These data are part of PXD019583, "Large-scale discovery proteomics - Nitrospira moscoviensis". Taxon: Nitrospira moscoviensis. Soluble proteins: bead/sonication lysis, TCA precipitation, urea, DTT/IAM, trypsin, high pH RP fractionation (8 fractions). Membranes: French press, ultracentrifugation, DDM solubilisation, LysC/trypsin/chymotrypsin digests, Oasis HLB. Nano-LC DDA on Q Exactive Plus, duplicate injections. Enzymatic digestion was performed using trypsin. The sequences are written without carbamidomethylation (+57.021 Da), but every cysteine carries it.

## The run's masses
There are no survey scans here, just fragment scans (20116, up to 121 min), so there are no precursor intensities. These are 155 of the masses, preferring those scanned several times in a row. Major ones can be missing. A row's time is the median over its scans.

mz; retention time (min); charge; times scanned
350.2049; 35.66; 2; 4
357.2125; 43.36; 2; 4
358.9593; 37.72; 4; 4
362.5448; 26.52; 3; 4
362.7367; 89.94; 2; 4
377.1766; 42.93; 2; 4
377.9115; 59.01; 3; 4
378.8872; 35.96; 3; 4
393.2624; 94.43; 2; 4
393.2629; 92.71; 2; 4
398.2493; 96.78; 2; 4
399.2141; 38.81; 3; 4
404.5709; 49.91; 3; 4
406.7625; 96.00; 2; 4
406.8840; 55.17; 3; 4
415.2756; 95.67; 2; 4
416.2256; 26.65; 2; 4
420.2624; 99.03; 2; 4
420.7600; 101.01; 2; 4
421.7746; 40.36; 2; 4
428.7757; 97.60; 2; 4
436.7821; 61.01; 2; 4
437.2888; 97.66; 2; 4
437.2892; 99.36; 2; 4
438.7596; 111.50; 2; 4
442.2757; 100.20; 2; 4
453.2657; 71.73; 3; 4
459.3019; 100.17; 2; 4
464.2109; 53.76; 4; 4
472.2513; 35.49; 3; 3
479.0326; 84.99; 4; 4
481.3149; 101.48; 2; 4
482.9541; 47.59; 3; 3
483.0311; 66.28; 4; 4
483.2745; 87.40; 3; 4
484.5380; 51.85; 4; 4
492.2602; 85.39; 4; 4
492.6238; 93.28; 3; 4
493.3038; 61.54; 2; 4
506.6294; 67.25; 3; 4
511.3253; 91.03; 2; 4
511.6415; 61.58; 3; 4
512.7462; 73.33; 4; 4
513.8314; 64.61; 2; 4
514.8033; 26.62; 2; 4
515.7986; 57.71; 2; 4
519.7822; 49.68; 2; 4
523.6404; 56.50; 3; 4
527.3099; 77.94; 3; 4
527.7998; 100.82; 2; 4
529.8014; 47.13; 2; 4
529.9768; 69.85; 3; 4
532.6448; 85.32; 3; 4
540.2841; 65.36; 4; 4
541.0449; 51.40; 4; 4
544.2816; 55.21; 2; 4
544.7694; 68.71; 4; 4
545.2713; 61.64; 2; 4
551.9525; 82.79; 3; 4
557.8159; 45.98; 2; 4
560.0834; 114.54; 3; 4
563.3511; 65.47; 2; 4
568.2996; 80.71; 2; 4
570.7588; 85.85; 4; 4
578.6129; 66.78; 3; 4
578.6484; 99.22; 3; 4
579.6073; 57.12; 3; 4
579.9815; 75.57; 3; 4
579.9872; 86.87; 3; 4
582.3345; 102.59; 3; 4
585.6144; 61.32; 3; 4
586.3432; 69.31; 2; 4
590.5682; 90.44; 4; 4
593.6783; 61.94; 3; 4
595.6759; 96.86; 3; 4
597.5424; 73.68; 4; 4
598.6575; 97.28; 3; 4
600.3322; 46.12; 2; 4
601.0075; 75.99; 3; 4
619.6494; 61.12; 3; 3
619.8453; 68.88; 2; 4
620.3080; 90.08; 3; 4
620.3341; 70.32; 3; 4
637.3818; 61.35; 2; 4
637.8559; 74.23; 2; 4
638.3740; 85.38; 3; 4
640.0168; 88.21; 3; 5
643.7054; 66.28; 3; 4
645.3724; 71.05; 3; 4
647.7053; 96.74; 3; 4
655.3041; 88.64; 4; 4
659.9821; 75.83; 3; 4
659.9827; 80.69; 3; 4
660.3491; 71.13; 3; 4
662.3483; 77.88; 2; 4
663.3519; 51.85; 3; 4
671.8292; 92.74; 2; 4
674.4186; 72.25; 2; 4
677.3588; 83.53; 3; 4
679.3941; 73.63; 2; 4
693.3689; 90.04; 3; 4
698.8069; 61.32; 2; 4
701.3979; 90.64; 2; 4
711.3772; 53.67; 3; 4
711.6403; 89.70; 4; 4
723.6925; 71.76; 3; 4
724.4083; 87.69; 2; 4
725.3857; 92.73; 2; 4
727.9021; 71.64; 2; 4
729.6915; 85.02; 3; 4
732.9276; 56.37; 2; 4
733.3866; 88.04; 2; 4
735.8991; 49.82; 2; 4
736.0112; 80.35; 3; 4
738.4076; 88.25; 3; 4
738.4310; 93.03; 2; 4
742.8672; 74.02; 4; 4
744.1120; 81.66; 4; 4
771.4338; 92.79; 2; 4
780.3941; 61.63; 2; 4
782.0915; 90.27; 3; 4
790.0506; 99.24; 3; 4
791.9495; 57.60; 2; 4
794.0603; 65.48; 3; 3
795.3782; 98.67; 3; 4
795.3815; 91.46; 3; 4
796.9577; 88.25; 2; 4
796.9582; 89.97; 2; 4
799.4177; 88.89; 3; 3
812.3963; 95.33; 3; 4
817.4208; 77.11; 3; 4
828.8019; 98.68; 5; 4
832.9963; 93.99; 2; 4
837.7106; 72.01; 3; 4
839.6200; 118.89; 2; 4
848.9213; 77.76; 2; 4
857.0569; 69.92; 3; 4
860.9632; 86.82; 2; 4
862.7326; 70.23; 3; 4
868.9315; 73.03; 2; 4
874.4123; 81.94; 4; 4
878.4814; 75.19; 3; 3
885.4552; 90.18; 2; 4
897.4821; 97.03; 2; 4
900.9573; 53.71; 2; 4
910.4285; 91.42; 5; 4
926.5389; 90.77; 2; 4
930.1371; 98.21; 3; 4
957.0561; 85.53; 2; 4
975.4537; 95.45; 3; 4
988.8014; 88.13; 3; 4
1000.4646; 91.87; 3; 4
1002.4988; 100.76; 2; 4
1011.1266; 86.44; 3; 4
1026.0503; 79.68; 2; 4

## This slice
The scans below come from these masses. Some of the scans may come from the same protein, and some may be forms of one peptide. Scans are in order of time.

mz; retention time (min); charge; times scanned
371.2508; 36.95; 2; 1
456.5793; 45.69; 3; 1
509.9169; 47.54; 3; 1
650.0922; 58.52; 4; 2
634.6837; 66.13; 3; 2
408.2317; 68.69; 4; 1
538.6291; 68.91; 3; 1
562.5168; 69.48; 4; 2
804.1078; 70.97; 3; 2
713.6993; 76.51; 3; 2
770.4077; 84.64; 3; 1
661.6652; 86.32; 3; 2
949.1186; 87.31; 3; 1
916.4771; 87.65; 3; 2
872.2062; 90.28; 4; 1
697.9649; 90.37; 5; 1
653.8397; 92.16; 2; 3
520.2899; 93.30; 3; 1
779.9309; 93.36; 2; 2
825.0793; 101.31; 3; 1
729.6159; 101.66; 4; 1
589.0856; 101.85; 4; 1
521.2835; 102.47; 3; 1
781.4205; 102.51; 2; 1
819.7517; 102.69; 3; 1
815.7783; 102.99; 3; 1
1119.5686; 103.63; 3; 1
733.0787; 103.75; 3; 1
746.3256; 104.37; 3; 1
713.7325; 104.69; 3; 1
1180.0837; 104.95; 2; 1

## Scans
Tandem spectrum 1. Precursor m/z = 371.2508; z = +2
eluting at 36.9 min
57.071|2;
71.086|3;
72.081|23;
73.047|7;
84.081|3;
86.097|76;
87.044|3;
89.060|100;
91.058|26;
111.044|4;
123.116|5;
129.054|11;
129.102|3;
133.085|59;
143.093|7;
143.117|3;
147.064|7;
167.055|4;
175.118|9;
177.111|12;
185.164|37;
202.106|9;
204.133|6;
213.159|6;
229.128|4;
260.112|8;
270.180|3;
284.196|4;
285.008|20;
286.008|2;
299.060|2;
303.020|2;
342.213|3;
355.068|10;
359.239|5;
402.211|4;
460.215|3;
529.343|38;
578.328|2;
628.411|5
Matched peaks:
175.118 y1
359.239 y3
529.343 y5
628.411 y6
213.159 b2
270.180 b3
229.128 y2-NH3
342.213 y3-NH3
185.164 a2
284.196 internal GIL
72.081 immonium V
86.097 immonium L/I
Candidate: LVGILAR
Conf.: firm, 98%
Source protein: CBS domain-containing protein (NITMOv2_3858, A0A0K2GH08)

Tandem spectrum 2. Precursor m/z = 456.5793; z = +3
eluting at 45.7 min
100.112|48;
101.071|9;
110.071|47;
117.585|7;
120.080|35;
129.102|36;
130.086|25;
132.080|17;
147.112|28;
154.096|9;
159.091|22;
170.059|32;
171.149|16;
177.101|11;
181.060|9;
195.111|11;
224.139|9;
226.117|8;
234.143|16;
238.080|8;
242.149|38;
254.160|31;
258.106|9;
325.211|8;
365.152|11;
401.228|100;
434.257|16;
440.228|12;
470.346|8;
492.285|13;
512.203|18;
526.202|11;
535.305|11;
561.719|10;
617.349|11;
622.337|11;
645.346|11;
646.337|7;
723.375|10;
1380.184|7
Matched peaks:
147.112 y1
234.143 y2
434.257 y4
535.305 y5
622.337 y6
254.160 b2
401.228 b3
645.346 b5
129.102 y1-H2O
130.086 y1-NH3
617.349 a5
120.080 immonium F
Candidate: RPFPFTSTSLSK
Conf.: firm, 99%
Source protein: Putative NAD-dependent epimerase/dehydratase (NITMOv2_3486, A0A0K2GFZ6)

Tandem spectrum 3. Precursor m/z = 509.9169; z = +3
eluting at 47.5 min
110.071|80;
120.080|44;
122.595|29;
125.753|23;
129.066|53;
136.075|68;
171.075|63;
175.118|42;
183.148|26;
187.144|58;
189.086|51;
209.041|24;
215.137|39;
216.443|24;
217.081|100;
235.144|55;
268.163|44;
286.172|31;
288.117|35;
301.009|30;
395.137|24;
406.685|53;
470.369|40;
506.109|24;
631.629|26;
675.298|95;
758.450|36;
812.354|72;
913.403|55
Matched peaks:
175.118 y1
675.298 y5
812.354 y6
406.685 y6++
913.403 y7
217.081 b2
288.117 b3
189.086 a2
187.144 internal LT-CO
215.137 internal LT
268.163 internal ALT-H2O
286.172 internal ALT
110.071 immonium H
Candidate: TDALTITHMMTHR
Conf.: firm, 99%
Source protein: CBS domain-containing protein (NITMOv2_3858, A0A0K2GH08)

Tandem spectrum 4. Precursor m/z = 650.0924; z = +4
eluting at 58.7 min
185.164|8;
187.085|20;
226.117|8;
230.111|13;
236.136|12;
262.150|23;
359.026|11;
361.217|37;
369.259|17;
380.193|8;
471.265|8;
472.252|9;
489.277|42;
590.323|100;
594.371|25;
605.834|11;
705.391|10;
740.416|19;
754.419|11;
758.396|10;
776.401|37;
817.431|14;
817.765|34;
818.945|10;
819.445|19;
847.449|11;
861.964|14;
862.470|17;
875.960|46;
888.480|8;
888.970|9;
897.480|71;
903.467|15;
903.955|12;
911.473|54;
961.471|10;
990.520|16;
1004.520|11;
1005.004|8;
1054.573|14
Matched peaks:
262.150 y2
361.217 y3
489.277 y4
590.323 y5
776.401 y6
847.449 y7
961.471 y9
369.259 b3
594.371 b5
1054.573 b9
605.834 b10++
754.419 b13++
818.945 b14++
875.960 b16++
911.473 b17++
1004.520 b18++
471.265 y4-H2O
472.252 y4-NH3
236.136 y4-H2O++
758.396 y6-H2O
380.193 y6-NH3++
185.164 a2
226.117 internal PQ
230.111 internal TQ
819.445 b14++ M+1
Candidate: VLRPQPTFDRPTVEGGAWTQVSR
Conf.: firm, 99%
Source protein: DUF4331 domain-containing protein (NITMOv2_0564, A0A0K2G7U3)

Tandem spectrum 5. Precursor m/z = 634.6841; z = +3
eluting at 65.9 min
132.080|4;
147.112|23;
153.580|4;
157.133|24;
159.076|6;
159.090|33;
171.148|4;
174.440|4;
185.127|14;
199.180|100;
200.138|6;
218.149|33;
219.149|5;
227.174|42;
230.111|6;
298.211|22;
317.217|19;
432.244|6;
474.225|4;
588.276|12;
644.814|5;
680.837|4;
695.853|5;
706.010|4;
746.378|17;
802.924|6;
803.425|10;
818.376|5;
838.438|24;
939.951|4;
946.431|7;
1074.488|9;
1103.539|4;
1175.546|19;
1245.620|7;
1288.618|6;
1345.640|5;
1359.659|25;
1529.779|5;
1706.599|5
Matched peaks:
147.112 y1
218.149 y2
317.217 y3
432.244 y4
695.853 y13++
746.378 y14++
802.924 y15++
838.438 y16++
227.174 b2
298.211 b3
200.138 y2-H2O
1245.620 y11-NH3
199.180 a2
157.133 internal IA-CO
159.076 internal TG
185.127 internal IA
230.111 internal TGA
803.425 y15++ M+1
Candidate: IIAITGAQGDRNFLDVAK
Conf.: good, 90%
Source protein: Response regulator, CheY like (NITMOv2_2436, A0A0K2GDA1)

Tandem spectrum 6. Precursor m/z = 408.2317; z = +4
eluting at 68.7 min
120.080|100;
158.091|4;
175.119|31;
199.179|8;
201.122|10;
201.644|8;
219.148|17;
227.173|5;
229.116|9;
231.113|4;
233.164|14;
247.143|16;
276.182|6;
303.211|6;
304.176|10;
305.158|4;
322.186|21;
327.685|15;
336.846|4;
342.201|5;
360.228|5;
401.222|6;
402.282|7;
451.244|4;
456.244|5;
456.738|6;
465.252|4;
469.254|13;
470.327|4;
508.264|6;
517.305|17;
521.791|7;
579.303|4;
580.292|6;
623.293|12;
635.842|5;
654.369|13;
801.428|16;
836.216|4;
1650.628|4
Matched peaks:
175.119 y1
303.211 y2
402.282 y3
201.644 y3++
517.305 y4
654.369 y5
327.685 y5++
801.428 y6
401.222 y6++
465.252 y7++
521.791 y8++
579.303 y9++
635.842 y10++
247.143 b2
360.228 b3
158.091 y1-NH3
456.244 y7-H2O++
456.738 y7-NH3++
219.148 a2
199.179 internal LL-CO
201.122 internal LD-CO
227.173 internal LL
229.116 internal LD
342.201 internal LLD
120.080 immonium F
Candidate: VFLLDLQFHDVKR
Conf.: firm, 99%
Source protein: Pup--protein ligase (pafA, A0A0K2GG80)
Probably co-isolated: RFFGDEFFR (3+), giving b2 304.176, y2 322.186, b3 451.244, y3 469.254, b4 508.264, b5 623.293

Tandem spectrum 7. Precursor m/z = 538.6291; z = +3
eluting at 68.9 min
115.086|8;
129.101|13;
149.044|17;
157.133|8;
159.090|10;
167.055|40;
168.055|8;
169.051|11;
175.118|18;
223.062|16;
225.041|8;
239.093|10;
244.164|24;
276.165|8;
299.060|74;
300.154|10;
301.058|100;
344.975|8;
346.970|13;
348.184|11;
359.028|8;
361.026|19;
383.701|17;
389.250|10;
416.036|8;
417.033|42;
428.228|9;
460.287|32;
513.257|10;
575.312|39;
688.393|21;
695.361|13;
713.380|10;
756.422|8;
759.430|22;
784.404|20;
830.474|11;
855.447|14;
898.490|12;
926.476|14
Matched peaks:
175.118 y1
276.165 y2
389.250 y3
460.287 y4
575.312 y5
688.393 y6
759.430 y7
830.474 y8
513.257 b5
713.380 b7
784.404 b8
855.447 b9
428.228 b9++
926.476 b10
695.361 b7-H2O
348.184 b7-H2O++
383.701 b8-H2O++
898.490 a10
300.154 internal ALD
Candidate: RPGMALSAAALDALTR
Conf.: firm, 99%
Source protein: Transcriptional regulatory protein ZraR (zraR, A0A0K2GGP2)

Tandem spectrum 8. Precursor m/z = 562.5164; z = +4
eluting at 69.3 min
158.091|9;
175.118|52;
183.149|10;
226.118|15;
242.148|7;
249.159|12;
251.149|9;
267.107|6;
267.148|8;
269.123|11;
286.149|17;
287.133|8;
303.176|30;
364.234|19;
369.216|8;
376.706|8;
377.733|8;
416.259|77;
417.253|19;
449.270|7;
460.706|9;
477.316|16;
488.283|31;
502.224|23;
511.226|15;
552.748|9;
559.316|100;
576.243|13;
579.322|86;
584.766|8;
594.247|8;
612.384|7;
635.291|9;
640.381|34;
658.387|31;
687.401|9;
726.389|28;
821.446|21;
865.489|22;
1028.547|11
Matched peaks: -
Candidate: unknown

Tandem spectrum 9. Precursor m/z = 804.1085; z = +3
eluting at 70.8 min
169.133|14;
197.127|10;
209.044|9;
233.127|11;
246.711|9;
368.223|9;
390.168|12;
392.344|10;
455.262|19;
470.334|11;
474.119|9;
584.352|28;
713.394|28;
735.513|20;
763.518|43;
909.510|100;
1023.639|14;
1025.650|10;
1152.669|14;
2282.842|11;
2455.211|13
Matched peaks:
584.352 y6
713.394 y7
909.510 y9
455.262 y9++
763.518 b7
1023.639 b9
1152.669 b10
169.133 internal PV-CO
197.127 internal PV
390.168 internal PYE
Candidate: VALLRPIPYEM[+15.9949]TTPVEGPVGVR
Conf.: good, 90%
Source protein: PilZ domain-containing protein (NITMOv2_3417, A0A0K2GG24)

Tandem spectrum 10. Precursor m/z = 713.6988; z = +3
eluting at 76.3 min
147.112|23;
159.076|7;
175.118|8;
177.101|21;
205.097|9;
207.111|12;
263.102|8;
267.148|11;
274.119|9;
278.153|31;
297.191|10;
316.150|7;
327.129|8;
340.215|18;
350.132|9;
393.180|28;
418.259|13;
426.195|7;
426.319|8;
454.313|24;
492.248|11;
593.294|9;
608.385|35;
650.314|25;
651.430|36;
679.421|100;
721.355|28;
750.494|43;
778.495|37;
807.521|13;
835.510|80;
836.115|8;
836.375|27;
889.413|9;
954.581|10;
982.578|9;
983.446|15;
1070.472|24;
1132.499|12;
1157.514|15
Matched peaks:
147.112 y1
278.153 y2
393.180 y3
492.248 y4
593.294 y5
650.314 y6
721.355 y7
836.375 y8
983.446 y9
1070.472 y10
1157.514 y11
454.313 b4
608.385 b6
679.421 b7
340.215 b7++
778.495 b8
835.510 b9
418.259 b9++
982.578 b10
426.319 a4
651.430 a7
750.494 a8
807.521 a9
954.581 a10
159.076 internal GT
177.101 internal GF-CO
205.097 internal GF
263.102 internal FD
316.150 internal TVD
350.132 internal SFD
Candidate: RLLAPGAVGFSSFDAGTVDMK
Conf.: firm, 99%
Source protein: Uncharacterized protein (NITMOv2_4428, A0A0K2GIL4)

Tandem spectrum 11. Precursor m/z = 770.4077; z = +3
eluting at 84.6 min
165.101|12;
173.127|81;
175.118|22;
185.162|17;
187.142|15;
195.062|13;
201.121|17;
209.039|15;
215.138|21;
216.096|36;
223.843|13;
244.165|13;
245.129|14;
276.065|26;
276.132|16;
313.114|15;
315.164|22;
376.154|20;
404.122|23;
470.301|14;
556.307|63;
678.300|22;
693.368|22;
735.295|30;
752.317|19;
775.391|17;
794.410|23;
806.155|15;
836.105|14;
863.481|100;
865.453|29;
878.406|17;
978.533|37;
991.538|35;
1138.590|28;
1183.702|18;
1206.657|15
Matched peaks:
244.165 y2
556.307 y6
693.368 y7
794.410 y8
865.453 y9
978.533 y10
1206.657 y12
201.121 b2
315.164 b3
775.391 y15-H2O++
173.127 a2
216.096 internal SAG
376.154 internal LM[+15.9949]D
Candidate: SLNTNVITLM[+15.9949]DLLATHPSAGPK
Conf.: good, 90%
Source protein: Uncharacterized protein (NITMOv2_4428, A0A0K2GIL4)

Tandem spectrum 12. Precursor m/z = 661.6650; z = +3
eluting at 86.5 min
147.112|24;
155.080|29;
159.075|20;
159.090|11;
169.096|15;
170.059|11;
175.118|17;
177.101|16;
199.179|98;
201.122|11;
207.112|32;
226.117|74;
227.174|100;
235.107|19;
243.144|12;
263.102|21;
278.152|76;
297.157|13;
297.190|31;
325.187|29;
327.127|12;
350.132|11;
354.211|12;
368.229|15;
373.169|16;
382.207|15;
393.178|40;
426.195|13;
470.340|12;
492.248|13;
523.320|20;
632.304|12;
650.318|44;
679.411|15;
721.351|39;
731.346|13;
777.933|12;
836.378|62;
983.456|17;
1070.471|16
Compared with scan 10, this peptide measures about 156.10 Da lighter. Recurring here: scan 10's y2, y3, y4, y6, y7, y8, y9 and y10. Shifted by that mass: that scan's b7 to 523.320 (b6 here), b9 to 679.411 (b8 here).
Matched peaks:
147.112 y1
278.152 y2
393.178 y3
492.248 y4
650.318 y6
721.351 y7
836.378 y8
983.456 y9
1070.471 y10
227.174 b2
523.320 b6
679.411 b8
632.304 y6-H2O
199.179 a2
155.080 internal PG
159.075 internal GT
169.096 internal AP
201.122 internal TV
207.112 internal FS-CO
226.117 internal APG
235.107 internal FS
263.102 internal FD
297.157 internal APGA
325.187 internal PGAV
350.132 internal SFD
373.169 internal GTVD
382.207 internal PGAVG
Candidate: LLAPGAVGFSSFDAGTVDMK
Conf.: firm, 99%
Source protein: Uncharacterized protein (NITMOv2_4428, A0A0K2GIL4)

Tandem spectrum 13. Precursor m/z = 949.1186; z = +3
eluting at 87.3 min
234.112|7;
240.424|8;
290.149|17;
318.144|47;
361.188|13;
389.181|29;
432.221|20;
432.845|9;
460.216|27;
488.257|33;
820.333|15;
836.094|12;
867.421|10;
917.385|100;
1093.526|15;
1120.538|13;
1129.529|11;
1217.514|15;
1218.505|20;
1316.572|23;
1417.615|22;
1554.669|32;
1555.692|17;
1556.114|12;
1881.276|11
Matched peaks:
488.257 y5
820.333 y8
917.385 y9
1217.514 y11
1316.572 y12
1417.615 y13
1554.669 y14
1093.526 y20++
1120.538 y21-NH3++
290.149 internal AAF
318.144 internal PGY
361.188 internal AAFA
389.181 internal PGYA
460.216 internal PGYAA
Candidate: SIPGYAAFATAQIHTVNWPGCDAGQGR
Conf.: good, 90%
Source protein: DUF4331 domain-containing protein (NITMOv2_0564, A0A0K2G7U3)

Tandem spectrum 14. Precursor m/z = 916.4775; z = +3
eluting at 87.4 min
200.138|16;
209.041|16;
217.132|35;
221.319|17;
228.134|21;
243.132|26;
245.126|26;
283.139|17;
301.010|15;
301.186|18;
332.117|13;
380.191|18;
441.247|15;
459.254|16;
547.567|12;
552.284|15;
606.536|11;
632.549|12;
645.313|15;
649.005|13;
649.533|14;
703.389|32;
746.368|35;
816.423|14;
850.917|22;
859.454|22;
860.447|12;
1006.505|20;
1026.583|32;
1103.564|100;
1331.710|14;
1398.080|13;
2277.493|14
Matched peaks: -
Candidate: no peptide assigned

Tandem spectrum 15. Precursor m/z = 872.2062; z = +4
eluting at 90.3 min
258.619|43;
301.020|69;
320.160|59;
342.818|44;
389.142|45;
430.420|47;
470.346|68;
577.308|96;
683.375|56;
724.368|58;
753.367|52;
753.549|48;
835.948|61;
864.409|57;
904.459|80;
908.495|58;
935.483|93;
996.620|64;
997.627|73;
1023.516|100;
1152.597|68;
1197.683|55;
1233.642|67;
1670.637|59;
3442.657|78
Matched peaks:
577.308 y5
724.368 y6
908.495 y8
1023.516 y9
904.459 y16++
683.375 b6
320.160 internal TFA
Candidate: KTDQPLPPHVTFAVFPTTEVEKDLAFPAYAR
Conf.: tentative, 60%
Other possibilities: anything else, tentative, 40%
Source protein: DUF4136 domain-containing protein (NITMOv2_0893, A0A0K2G8P2), if the peptide is right

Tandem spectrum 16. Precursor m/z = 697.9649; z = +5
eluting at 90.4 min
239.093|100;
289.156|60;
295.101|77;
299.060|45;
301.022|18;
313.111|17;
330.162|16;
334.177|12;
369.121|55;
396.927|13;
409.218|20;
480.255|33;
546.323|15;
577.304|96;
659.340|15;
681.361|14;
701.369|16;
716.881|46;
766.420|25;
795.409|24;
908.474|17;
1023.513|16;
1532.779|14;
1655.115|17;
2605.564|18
Matched peaks:
409.218 y3
480.255 y4
577.304 y5
289.156 y5++
795.409 y7
1023.513 y9
681.361 b12++
716.881 b13++
766.420 b14++
330.162 internal TEV
Candidate: KTDQPLPPHVTFAVFPTTEVEKDLAFPAYAR
Conf.: good, 90%
Source protein: DUF4136 domain-containing protein (NITMOv2_0893, A0A0K2G8P2)

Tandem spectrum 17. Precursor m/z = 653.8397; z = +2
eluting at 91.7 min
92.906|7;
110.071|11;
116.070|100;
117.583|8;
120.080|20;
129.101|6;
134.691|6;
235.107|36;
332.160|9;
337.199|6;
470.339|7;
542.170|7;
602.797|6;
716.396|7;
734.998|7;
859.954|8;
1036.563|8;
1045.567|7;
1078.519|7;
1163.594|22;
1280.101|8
Matched peaks:
116.070 y1
716.396 y6
1078.519 b9
235.107 a2
332.160 internal PFS
120.080 immonium F
Candidate: DFSQLRPFSLP
Conf.: good, 90%
Source protein: Uncharacterized protein (NITMOv2_2380, A0A0K2GCV9)

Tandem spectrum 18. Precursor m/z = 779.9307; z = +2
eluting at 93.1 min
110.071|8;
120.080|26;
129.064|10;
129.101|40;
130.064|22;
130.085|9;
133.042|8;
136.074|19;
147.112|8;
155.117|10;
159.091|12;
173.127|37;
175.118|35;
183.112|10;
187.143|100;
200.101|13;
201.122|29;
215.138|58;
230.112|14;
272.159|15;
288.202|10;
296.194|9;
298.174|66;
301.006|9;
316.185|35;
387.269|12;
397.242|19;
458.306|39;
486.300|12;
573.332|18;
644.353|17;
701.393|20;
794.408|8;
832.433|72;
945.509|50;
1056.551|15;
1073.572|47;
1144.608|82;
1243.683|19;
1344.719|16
Matched peaks:
175.118 y1
288.202 y2
387.269 y3
458.306 y4
573.332 y5
701.393 y6
832.433 y7
945.509 y8
1073.572 y9
1144.608 y10
1243.683 y11
1344.719 y12
215.138 b2
316.185 b3
1056.551 y9-NH3
298.174 b3-H2O
397.242 b4-H2O
187.143 a2
173.127 internal TV-CO
183.112 internal TV-H2O
200.101 internal AQ
201.122 internal TV
272.159 internal TVA
Candidate: TLTVAQLMQDAVIR
Conf.: firm, 99%
Source protein: CBS domain-containing protein (NITMOv2_3858, A0A0K2GH08)

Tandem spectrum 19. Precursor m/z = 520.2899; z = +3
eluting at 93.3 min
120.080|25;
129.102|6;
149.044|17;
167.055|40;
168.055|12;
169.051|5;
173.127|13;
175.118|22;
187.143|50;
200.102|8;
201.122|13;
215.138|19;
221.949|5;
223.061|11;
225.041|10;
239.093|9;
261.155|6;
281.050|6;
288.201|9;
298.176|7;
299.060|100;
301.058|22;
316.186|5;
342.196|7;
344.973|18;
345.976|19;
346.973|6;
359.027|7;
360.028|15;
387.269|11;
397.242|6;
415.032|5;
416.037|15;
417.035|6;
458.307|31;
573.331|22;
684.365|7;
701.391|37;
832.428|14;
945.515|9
The same neutral mass as scan 18, in a different charge state and at about the same time. The peaks in common include that scan's y1, y2, y3, y4, y5, y6, y7 and y8.
Matched peaks:
175.118 y1
288.201 y2
387.269 y3
458.307 y4
573.331 y5
701.391 y6
832.428 y7
945.515 y8
215.138 b2
316.186 b3
684.365 y6-NH3
342.196 y6-H2O++
298.176 b3-H2O
397.242 b4-H2O
187.143 a2
Candidate: TLTVAQLMQDAVIR
Conf.: firm, 99%
Source protein: CBS domain-containing protein (NITMOv2_3858, A0A0K2GH08)

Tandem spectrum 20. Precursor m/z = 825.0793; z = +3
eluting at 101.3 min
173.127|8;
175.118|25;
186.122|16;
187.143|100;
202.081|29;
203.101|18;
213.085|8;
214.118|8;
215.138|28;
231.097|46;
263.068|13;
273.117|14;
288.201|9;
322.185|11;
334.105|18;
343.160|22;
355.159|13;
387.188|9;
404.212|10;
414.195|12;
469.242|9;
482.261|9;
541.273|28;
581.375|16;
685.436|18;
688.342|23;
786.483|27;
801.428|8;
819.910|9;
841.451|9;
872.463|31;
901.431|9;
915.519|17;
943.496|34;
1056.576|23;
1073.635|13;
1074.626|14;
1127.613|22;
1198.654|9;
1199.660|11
Matched peaks:
404.212 y3
541.273 y4
688.342 y5
801.428 y6
872.463 y7
943.496 y8
1056.576 y9
1127.613 y10
1198.654 y11
215.138 b2
387.188 y3-NH3
469.242 b5-H2O
187.143 a2
202.081 internal NS
263.068 internal M[+15.9949]D
273.117 internal NSA
334.105 internal AM[+15.9949]D
343.160 internal LND
414.195 internal ALND
1199.660 y11 M+1
Candidate: TLNSALNDLAM[+15.9949]DAALAAIFHQEK
Conf.: good, 90%
Source protein: histidine kinase (NITMOv2_0569, A0A0K2G7U8)

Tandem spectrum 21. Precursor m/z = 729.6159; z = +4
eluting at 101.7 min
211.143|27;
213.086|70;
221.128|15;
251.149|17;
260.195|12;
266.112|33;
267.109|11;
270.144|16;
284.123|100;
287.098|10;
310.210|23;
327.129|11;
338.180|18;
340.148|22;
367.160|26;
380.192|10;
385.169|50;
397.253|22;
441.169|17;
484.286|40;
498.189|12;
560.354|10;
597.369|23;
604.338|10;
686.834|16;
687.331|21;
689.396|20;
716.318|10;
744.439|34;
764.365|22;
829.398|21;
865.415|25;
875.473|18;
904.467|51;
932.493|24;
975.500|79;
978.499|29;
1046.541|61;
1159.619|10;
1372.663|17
Matched peaks:
260.195 y2
397.253 y3
484.286 y4
597.369 y5
744.439 y6
904.467 y7
975.500 y8
1046.541 y9
1159.619 y10
213.086 b2
284.123 b3
385.169 b4
266.112 b3-H2O
367.160 b4-H2O
211.143 internal PL
251.149 internal IH
267.109 internal HE
270.144 internal PAT
287.098 internal N[+0.9840]GN
310.210 internal PLV
327.129 internal GPGN[+0.9840]
338.180 internal LSH
380.192 internal IHE
441.169 internal PGN[+0.9840]GN
560.354 internal PLVIH
689.396 internal PLVIHE
Candidate: DPATPLVIHEWGPGN[+0.9840]GNLAACFLSHLK
Conf.: tentative, 60%
Other possibilities: DPATPLVIHEWGPGNGN[+0.9840]LAACFLSHLK, speculative, 10%; anything else, speculative, 30%
Source protein: Uncharacterized protein (NITMOv2_4428, A0A0K2GIL4), if the peptide is right

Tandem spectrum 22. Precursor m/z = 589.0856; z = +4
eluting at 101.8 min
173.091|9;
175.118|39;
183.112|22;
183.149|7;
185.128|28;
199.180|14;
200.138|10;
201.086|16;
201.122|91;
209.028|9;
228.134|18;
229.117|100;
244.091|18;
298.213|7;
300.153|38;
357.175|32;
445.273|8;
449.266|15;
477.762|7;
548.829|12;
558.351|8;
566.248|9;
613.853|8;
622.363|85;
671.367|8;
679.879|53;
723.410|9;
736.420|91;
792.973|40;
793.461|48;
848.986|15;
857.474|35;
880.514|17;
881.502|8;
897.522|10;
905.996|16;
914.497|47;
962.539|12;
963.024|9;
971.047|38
Matched peaks:
175.118 y1
558.351 y4
897.522 y7
449.266 y7++
548.829 y9++
622.363 y10++
679.879 y11++
736.420 y12++
792.973 y13++
857.474 y14++
914.497 y15++
971.047 y16++
229.117 b2
300.153 b3
613.853 y10-NH3++
671.367 y11-NH3++
905.996 y15-NH3++
962.539 y16-NH3++
201.122 a2
173.091 internal EA-CO
185.128 internal AI
200.138 internal AK
201.086 internal EA
228.134 internal LN
244.091 internal NE
298.213 internal AIL
357.175 internal LNE
723.410 internal PLELNR
Candidate: VEAILNEILDFAKPLELNRR
Conf.: firm, 99%
Source protein: histidine kinase (NITMOv2_0569, A0A0K2G7U8)

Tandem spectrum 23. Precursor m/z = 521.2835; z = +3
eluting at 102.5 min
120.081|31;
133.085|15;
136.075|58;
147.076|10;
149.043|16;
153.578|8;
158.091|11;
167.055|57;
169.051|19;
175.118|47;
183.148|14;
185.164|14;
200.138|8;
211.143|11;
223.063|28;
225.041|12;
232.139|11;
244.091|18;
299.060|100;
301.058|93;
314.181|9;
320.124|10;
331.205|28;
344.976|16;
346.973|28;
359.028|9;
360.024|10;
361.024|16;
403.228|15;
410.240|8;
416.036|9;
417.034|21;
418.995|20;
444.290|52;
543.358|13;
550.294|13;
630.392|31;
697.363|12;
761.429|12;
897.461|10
Matched peaks:
175.118 y1
403.228 y3
550.294 y4
697.363 y5
244.091 b3
158.091 y1-NH3
120.081 immonium F
Candidate: AGDIVPLAQFFLDR
Conf.: good, 90%
Source protein: Transcriptional regulatory protein ZraR (zraR, A0A0K2GGP2)
Probably co-isolated: SSYLDYAMSVIVGR (3+), giving y2 232.139, y3 331.205, y4 444.290, y5 543.358, y6 630.392, y7 761.429

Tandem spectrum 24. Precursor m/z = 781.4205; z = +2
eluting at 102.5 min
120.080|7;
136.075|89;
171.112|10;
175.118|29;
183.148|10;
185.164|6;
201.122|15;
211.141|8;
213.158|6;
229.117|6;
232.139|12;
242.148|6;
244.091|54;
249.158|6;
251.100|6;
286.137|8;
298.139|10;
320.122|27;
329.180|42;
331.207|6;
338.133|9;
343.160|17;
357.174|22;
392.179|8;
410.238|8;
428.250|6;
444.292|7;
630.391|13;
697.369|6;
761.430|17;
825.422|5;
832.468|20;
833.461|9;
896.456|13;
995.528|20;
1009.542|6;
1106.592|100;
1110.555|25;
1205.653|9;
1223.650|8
Same neutral mass as scan 23, at another charge and at about the same time. Recurring here: scan 23's b3, y1 and y5.
Matched peaks:
175.118 y1
697.369 y5
825.422 y6
896.456 y7
1009.542 y8
1106.592 y9
1205.653 y10
244.091 b3
357.174 b4
329.180 a4
286.137 internal GDI
410.238 internal PLAQ
120.080 immonium F
Candidate: AGDIVPLAQFFLDR
Conf.: firm, 99%
Source protein: Transcriptional regulatory protein ZraR (zraR, A0A0K2GGP2)
Probably co-isolated: SSYLDYAMSVIVGR (2+), giving y2 232.139, y3 331.207, b3 338.133, y4 444.292, y6 630.391, y7 761.430, y8 832.468, y9 995.528, y10 1110.555

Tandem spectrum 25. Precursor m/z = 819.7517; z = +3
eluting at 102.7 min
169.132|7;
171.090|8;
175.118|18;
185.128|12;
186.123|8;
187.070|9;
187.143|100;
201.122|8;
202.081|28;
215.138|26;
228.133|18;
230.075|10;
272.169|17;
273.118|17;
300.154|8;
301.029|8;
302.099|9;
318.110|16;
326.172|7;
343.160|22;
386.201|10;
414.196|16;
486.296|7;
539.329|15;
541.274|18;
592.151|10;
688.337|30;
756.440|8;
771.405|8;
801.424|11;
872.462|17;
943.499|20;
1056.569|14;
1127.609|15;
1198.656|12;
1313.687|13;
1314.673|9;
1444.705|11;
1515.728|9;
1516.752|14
Against scan 20, this peptide measures about 15.98 Da lighter. Shared peaks include scan 20's y4, y5, y6, y7, y8, y9, y10 and y11.
Matched peaks:
541.274 y4
688.337 y5
801.424 y6
872.462 y7
943.499 y8
1056.569 y9
1127.609 y10
1198.656 y11
1313.687 y12
1444.705 y13
215.138 b2
386.201 y3-H2O
187.143 a2
185.128 internal AL
187.070 internal DA
202.081 internal NS
228.133 internal LN
230.075 internal ND
273.118 internal NSA
300.154 internal DLA
318.110 internal AMD
343.160 internal LND
414.196 internal ALND
Candidate: TLNSALNDLAMDAALAAIFHQEK
Conf.: firm, 99%
Source protein: histidine kinase (NITMOv2_0569, A0A0K2G7U8)

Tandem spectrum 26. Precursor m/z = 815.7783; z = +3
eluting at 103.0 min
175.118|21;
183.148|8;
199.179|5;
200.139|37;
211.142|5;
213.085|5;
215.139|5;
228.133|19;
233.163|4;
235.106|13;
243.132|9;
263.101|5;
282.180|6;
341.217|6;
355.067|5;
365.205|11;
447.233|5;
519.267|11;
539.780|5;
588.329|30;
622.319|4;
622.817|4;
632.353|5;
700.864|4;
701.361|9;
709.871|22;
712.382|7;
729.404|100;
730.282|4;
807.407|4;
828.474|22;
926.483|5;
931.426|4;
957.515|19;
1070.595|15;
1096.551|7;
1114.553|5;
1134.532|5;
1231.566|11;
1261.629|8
Matched peaks:
175.118 y1
519.267 y4
632.353 y5
729.404 y6
365.205 y6++
828.474 y7
957.515 y8
1070.595 y9
228.133 b2
341.217 b3
926.483 b8
1114.553 b10
1261.629 b11
712.382 y6-NH3
1096.551 b10-H2O
622.319 b11-H2O++
200.139 a2
183.148 internal PI-CO
211.142 internal PI
215.139 internal IT
235.106 internal SF
243.132 internal LE
282.180 internal PIA
622.817 b11-H2O++ M+1
Candidate: NILDDKNITSFILEVPIACLR as its M+1 isotope
Conf.: firm, 99%
Source protein: DUF4331 domain-containing protein (NITMOv2_0564, A0A0K2G7U3)

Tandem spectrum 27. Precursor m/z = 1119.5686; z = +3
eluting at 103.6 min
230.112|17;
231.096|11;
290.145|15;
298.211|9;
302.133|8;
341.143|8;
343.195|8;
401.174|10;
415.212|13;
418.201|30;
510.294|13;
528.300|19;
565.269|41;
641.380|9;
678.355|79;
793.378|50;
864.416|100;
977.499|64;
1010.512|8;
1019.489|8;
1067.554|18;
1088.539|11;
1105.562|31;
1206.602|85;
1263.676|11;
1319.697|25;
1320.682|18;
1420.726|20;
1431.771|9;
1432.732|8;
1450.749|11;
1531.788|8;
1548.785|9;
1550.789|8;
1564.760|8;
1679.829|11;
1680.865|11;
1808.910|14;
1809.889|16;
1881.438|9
Matched peaks:
290.145 y2
418.201 y3
565.269 y4
678.355 y5
793.378 y6
864.416 y7
977.499 y8
1105.562 y9
1206.602 y10
1319.697 y11
1420.726 y12
1548.785 y13
298.211 b3
528.300 b5
641.380 b6
1067.554 b10
1263.676 b12
1808.910 b17
401.174 y3-NH3
1088.539 y9-NH3
1531.788 y13-NH3
510.294 b5-H2O
1431.771 b14-H2O
1010.512 b19-H2O++
230.112 internal QT
231.096 internal TE
302.133 internal ATE
343.195 internal QTL
Candidate: ILATEIMSAHPVSVTEEQTLTQIADLFQDR
Conf.: firm, 99%
Source protein: CBS domain-containing protein (NITMOv2_3858, A0A0K2GH08)

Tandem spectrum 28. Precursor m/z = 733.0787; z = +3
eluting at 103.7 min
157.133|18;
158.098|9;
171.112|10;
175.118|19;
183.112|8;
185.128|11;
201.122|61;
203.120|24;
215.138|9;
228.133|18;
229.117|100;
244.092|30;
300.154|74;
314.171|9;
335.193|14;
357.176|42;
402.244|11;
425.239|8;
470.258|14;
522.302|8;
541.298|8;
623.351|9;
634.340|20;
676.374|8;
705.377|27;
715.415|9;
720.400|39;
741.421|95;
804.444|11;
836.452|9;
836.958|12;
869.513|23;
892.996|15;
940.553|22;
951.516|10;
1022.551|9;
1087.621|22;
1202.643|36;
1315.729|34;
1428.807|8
Compared with scan 22, the neutral mass is about 156.10 Da lighter. Recurring here: that scan's b2, b3 and y1. Shifted by that mass, divided by the ion's charge: that scan's y4 to 402.244 (y3 here), y7 to 741.421 (y6 here), y15++ to 836.452 (y14++ here), y16++ to 892.996 (y15++ here).
Matched peaks:
175.118 y1
402.244 y3
741.421 y6
869.513 y7
940.553 y8
1087.621 y9
1202.643 y10
1315.729 y11
1428.807 y12
836.452 y14++
892.996 y15++
229.117 b2
300.154 b3
201.122 a2
157.133 internal AI-CO
185.128 internal AI
228.133 internal LN
244.092 internal NE
314.171 internal EAI
357.176 internal LNE
470.258 internal ILNE
836.958 y14++ M+1
Candidate: VEAILNEILDFAKPLELNR
Conf.: firm, 99%
Source protein: histidine kinase (NITMOv2_0569, A0A0K2G7U8)

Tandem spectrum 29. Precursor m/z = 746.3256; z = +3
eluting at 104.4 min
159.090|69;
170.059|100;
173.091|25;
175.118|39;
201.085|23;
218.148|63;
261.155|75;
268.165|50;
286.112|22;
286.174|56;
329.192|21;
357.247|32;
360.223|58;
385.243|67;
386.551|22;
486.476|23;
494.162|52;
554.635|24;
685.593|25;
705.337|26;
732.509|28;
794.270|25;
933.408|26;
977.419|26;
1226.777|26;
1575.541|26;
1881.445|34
Matched peaks: -
Candidate: unidentified

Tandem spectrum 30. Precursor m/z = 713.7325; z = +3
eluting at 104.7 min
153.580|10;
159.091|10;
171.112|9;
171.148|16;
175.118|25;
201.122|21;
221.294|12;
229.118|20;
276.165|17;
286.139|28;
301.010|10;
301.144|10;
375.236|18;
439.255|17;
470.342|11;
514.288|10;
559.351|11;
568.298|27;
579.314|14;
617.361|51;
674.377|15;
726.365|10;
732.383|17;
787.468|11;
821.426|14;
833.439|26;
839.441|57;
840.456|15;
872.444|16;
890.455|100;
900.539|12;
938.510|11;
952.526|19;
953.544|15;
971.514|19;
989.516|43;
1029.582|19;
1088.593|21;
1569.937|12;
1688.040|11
Matched peaks:
175.118 y1
276.165 y2
375.236 y3
617.361 y5
732.383 y6
833.439 y7
890.455 y8
989.516 y9
1088.593 y10
439.255 b4
839.441 b8
952.526 b9
872.444 y8-H2O
971.514 y9-H2O
821.426 b8-H2O
201.122 internal VT
229.118 internal EV
568.298 internal PEVLE
Candidate: IPEVLESALVVVGTDLEVTR
Conf.: firm, 99%
Source protein: histidine kinase (NITMOv2_0569, A0A0K2G7U8)

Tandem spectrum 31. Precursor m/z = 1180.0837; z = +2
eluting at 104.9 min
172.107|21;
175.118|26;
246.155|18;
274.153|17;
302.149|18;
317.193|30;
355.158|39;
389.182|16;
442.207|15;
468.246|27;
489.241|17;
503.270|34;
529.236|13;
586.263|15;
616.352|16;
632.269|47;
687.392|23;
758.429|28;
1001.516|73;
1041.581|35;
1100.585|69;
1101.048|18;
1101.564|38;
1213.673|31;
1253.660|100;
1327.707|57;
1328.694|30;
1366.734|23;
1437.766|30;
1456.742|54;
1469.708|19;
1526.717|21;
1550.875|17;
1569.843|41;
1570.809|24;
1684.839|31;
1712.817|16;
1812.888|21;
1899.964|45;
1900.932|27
Matched peaks:
175.118 y1
246.155 y2
317.193 y3
503.270 y4
616.352 y5
687.392 y6
758.429 y7
1001.516 y9
1100.585 y10
1213.673 y11
1327.707 y12
1456.742 y13
1569.843 y14
1684.839 y15
1812.888 y17
1899.964 y18
1101.048 y21++
442.207 b5-H2O
529.236 b6-H2O
586.263 b7-H2O
302.149 internal PGF
389.182 internal PGFS
Candidate: GTPGFSGADLENLVNEAALWAAR
Conf.: firm, 99%
Source protein: ATP-dependent zinc metalloprotease FtsH (ftsH, A0A0K2GB75)

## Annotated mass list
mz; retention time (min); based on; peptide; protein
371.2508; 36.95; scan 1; LVGILAR; CBS domain-containing protein (A0A0K2GH08)
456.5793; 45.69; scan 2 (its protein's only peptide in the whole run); RPFPFTSTSLSK; Putative NAD-dependent epimerase/dehydratase (A0A0K2GFZ6) (rests on one peptide)
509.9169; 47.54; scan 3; TDALTITHMMTHR; CBS domain-containing protein (A0A0K2GH08)
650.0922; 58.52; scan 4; VLRPQPTFDRPTVEGGAWTQVSR; DUF4331 domain-containing protein (A0A0K2G7U3)
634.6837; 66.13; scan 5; IIAITGAQGDRNFLDVAK; Response regulator, CheY like (A0A0K2GDA1)
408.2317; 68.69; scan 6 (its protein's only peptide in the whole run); VFLLDLQFHDVKR; pafA (rests on one peptide)
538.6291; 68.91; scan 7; RPGMALSAAALDALTR; zraR
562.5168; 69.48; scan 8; not assigned; -
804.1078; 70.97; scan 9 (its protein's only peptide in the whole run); VALLRPIPYEM[+15.9949]TTPVEGPVGVR; PilZ domain-containing protein (A0A0K2GG24) (rests on one peptide)
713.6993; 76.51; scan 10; RLLAPGAVGFSSFDAGTVDMK; Uncharacterized protein (A0A0K2GIL4)
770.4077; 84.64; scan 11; SLNTNVITLM[+15.9949]DLLATHPSAGPK; Uncharacterized protein (A0A0K2GIL4)
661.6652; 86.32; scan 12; LLAPGAVGFSSFDAGTVDMK; Uncharacterized protein (A0A0K2GIL4)
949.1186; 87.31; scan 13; SIPGYAAFATAQIHTVNWPGCDAGQGR; DUF4331 domain-containing protein (A0A0K2G7U3)
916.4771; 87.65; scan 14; not assigned; -
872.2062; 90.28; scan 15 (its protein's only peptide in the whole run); KTDQPLPPHVTFAVFPTTEVEKDLAFPAYAR (uncertain); DUF4136 domain-containing protein (A0A0K2G8P2), if the peptide is right (rests on one peptide)
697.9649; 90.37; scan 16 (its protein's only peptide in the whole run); KTDQPLPPHVTFAVFPTTEVEKDLAFPAYAR; DUF4136 domain-containing protein (A0A0K2G8P2) (rests on one peptide)
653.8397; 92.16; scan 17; DFSQLRPFSLP; Uncharacterized protein (A0A0K2GCV9)
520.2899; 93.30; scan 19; TLTVAQLMQDAVIR; CBS domain-containing protein (A0A0K2GH08)
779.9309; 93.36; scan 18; TLTVAQLMQDAVIR; CBS domain-containing protein (A0A0K2GH08)
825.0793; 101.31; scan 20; TLNSALNDLAM[+15.9949]DAALAAIFHQEK; histidine kinase (A0A0K2G7U8)
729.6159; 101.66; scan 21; DPATPLVIHEWGPGN[+0.9840]GNLAACFLSHLK (uncertain); Uncharacterized protein (A0A0K2GIL4), if the peptide is right
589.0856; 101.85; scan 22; VEAILNEILDFAKPLELNRR; histidine kinase (A0A0K2G7U8)
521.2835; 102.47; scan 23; AGDIVPLAQFFLDR; zraR
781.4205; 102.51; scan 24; AGDIVPLAQFFLDR; zraR
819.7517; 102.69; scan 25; TLNSALNDLAMDAALAAIFHQEK; histidine kinase (A0A0K2G7U8)
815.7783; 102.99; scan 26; NILDDKNITSFILEVPIACLR as its M+1 isotope; DUF4331 domain-containing protein (A0A0K2G7U3)
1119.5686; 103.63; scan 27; ILATEIMSAHPVSVTEEQTLTQIADLFQDR; CBS domain-containing protein (A0A0K2GH08)
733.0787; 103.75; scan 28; VEAILNEILDFAKPLELNR; histidine kinase (A0A0K2G7U8)
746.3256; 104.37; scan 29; not assigned; -
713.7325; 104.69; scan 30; IPEVLESALVVVGTDLEVTR; histidine kinase (A0A0K2G7U8)
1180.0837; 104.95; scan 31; GTPGFSGADLENLVNEAALWAAR; ftsH

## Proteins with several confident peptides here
- Scans 1, 3, 18, 19 and 27: 4 peptides of CBS domain-containing protein (NITMOv2_3858, A0A0K2GH08). These scans cover residues 15-28, 33-45, 81-110 and 123-129 of its 144 residues.
- Scans 4, 13 and 26: 3 peptides of DUF4331 domain-containing protein (NITMOv2_0564, A0A0K2G7U3). These scans cover residues 195-221, 255-275 and 296-318 of its 508 residues.
- Scans 7, 23 and 24: 2 peptides of Transcriptional regulatory protein ZraR (zraR, A0A0K2GGP2). These scans cover residues 318-331 and 338-353 of its 461 residues.
- Scans 10, 11 and 12: 3 peptides of Uncharacterized protein (NITMOv2_4428, A0A0K2GIL4). These scans cover residues 288-308 and 358-379 of its 486 residues. Scan 21 may belong here too.
- Scans 20, 22, 25, 28 and 30: 4 peptides of histidine kinase (NITMOv2_0569, A0A0K2G7U8). These scans cover residues 40-62, 441-460 and 464-483 of its 627 residues.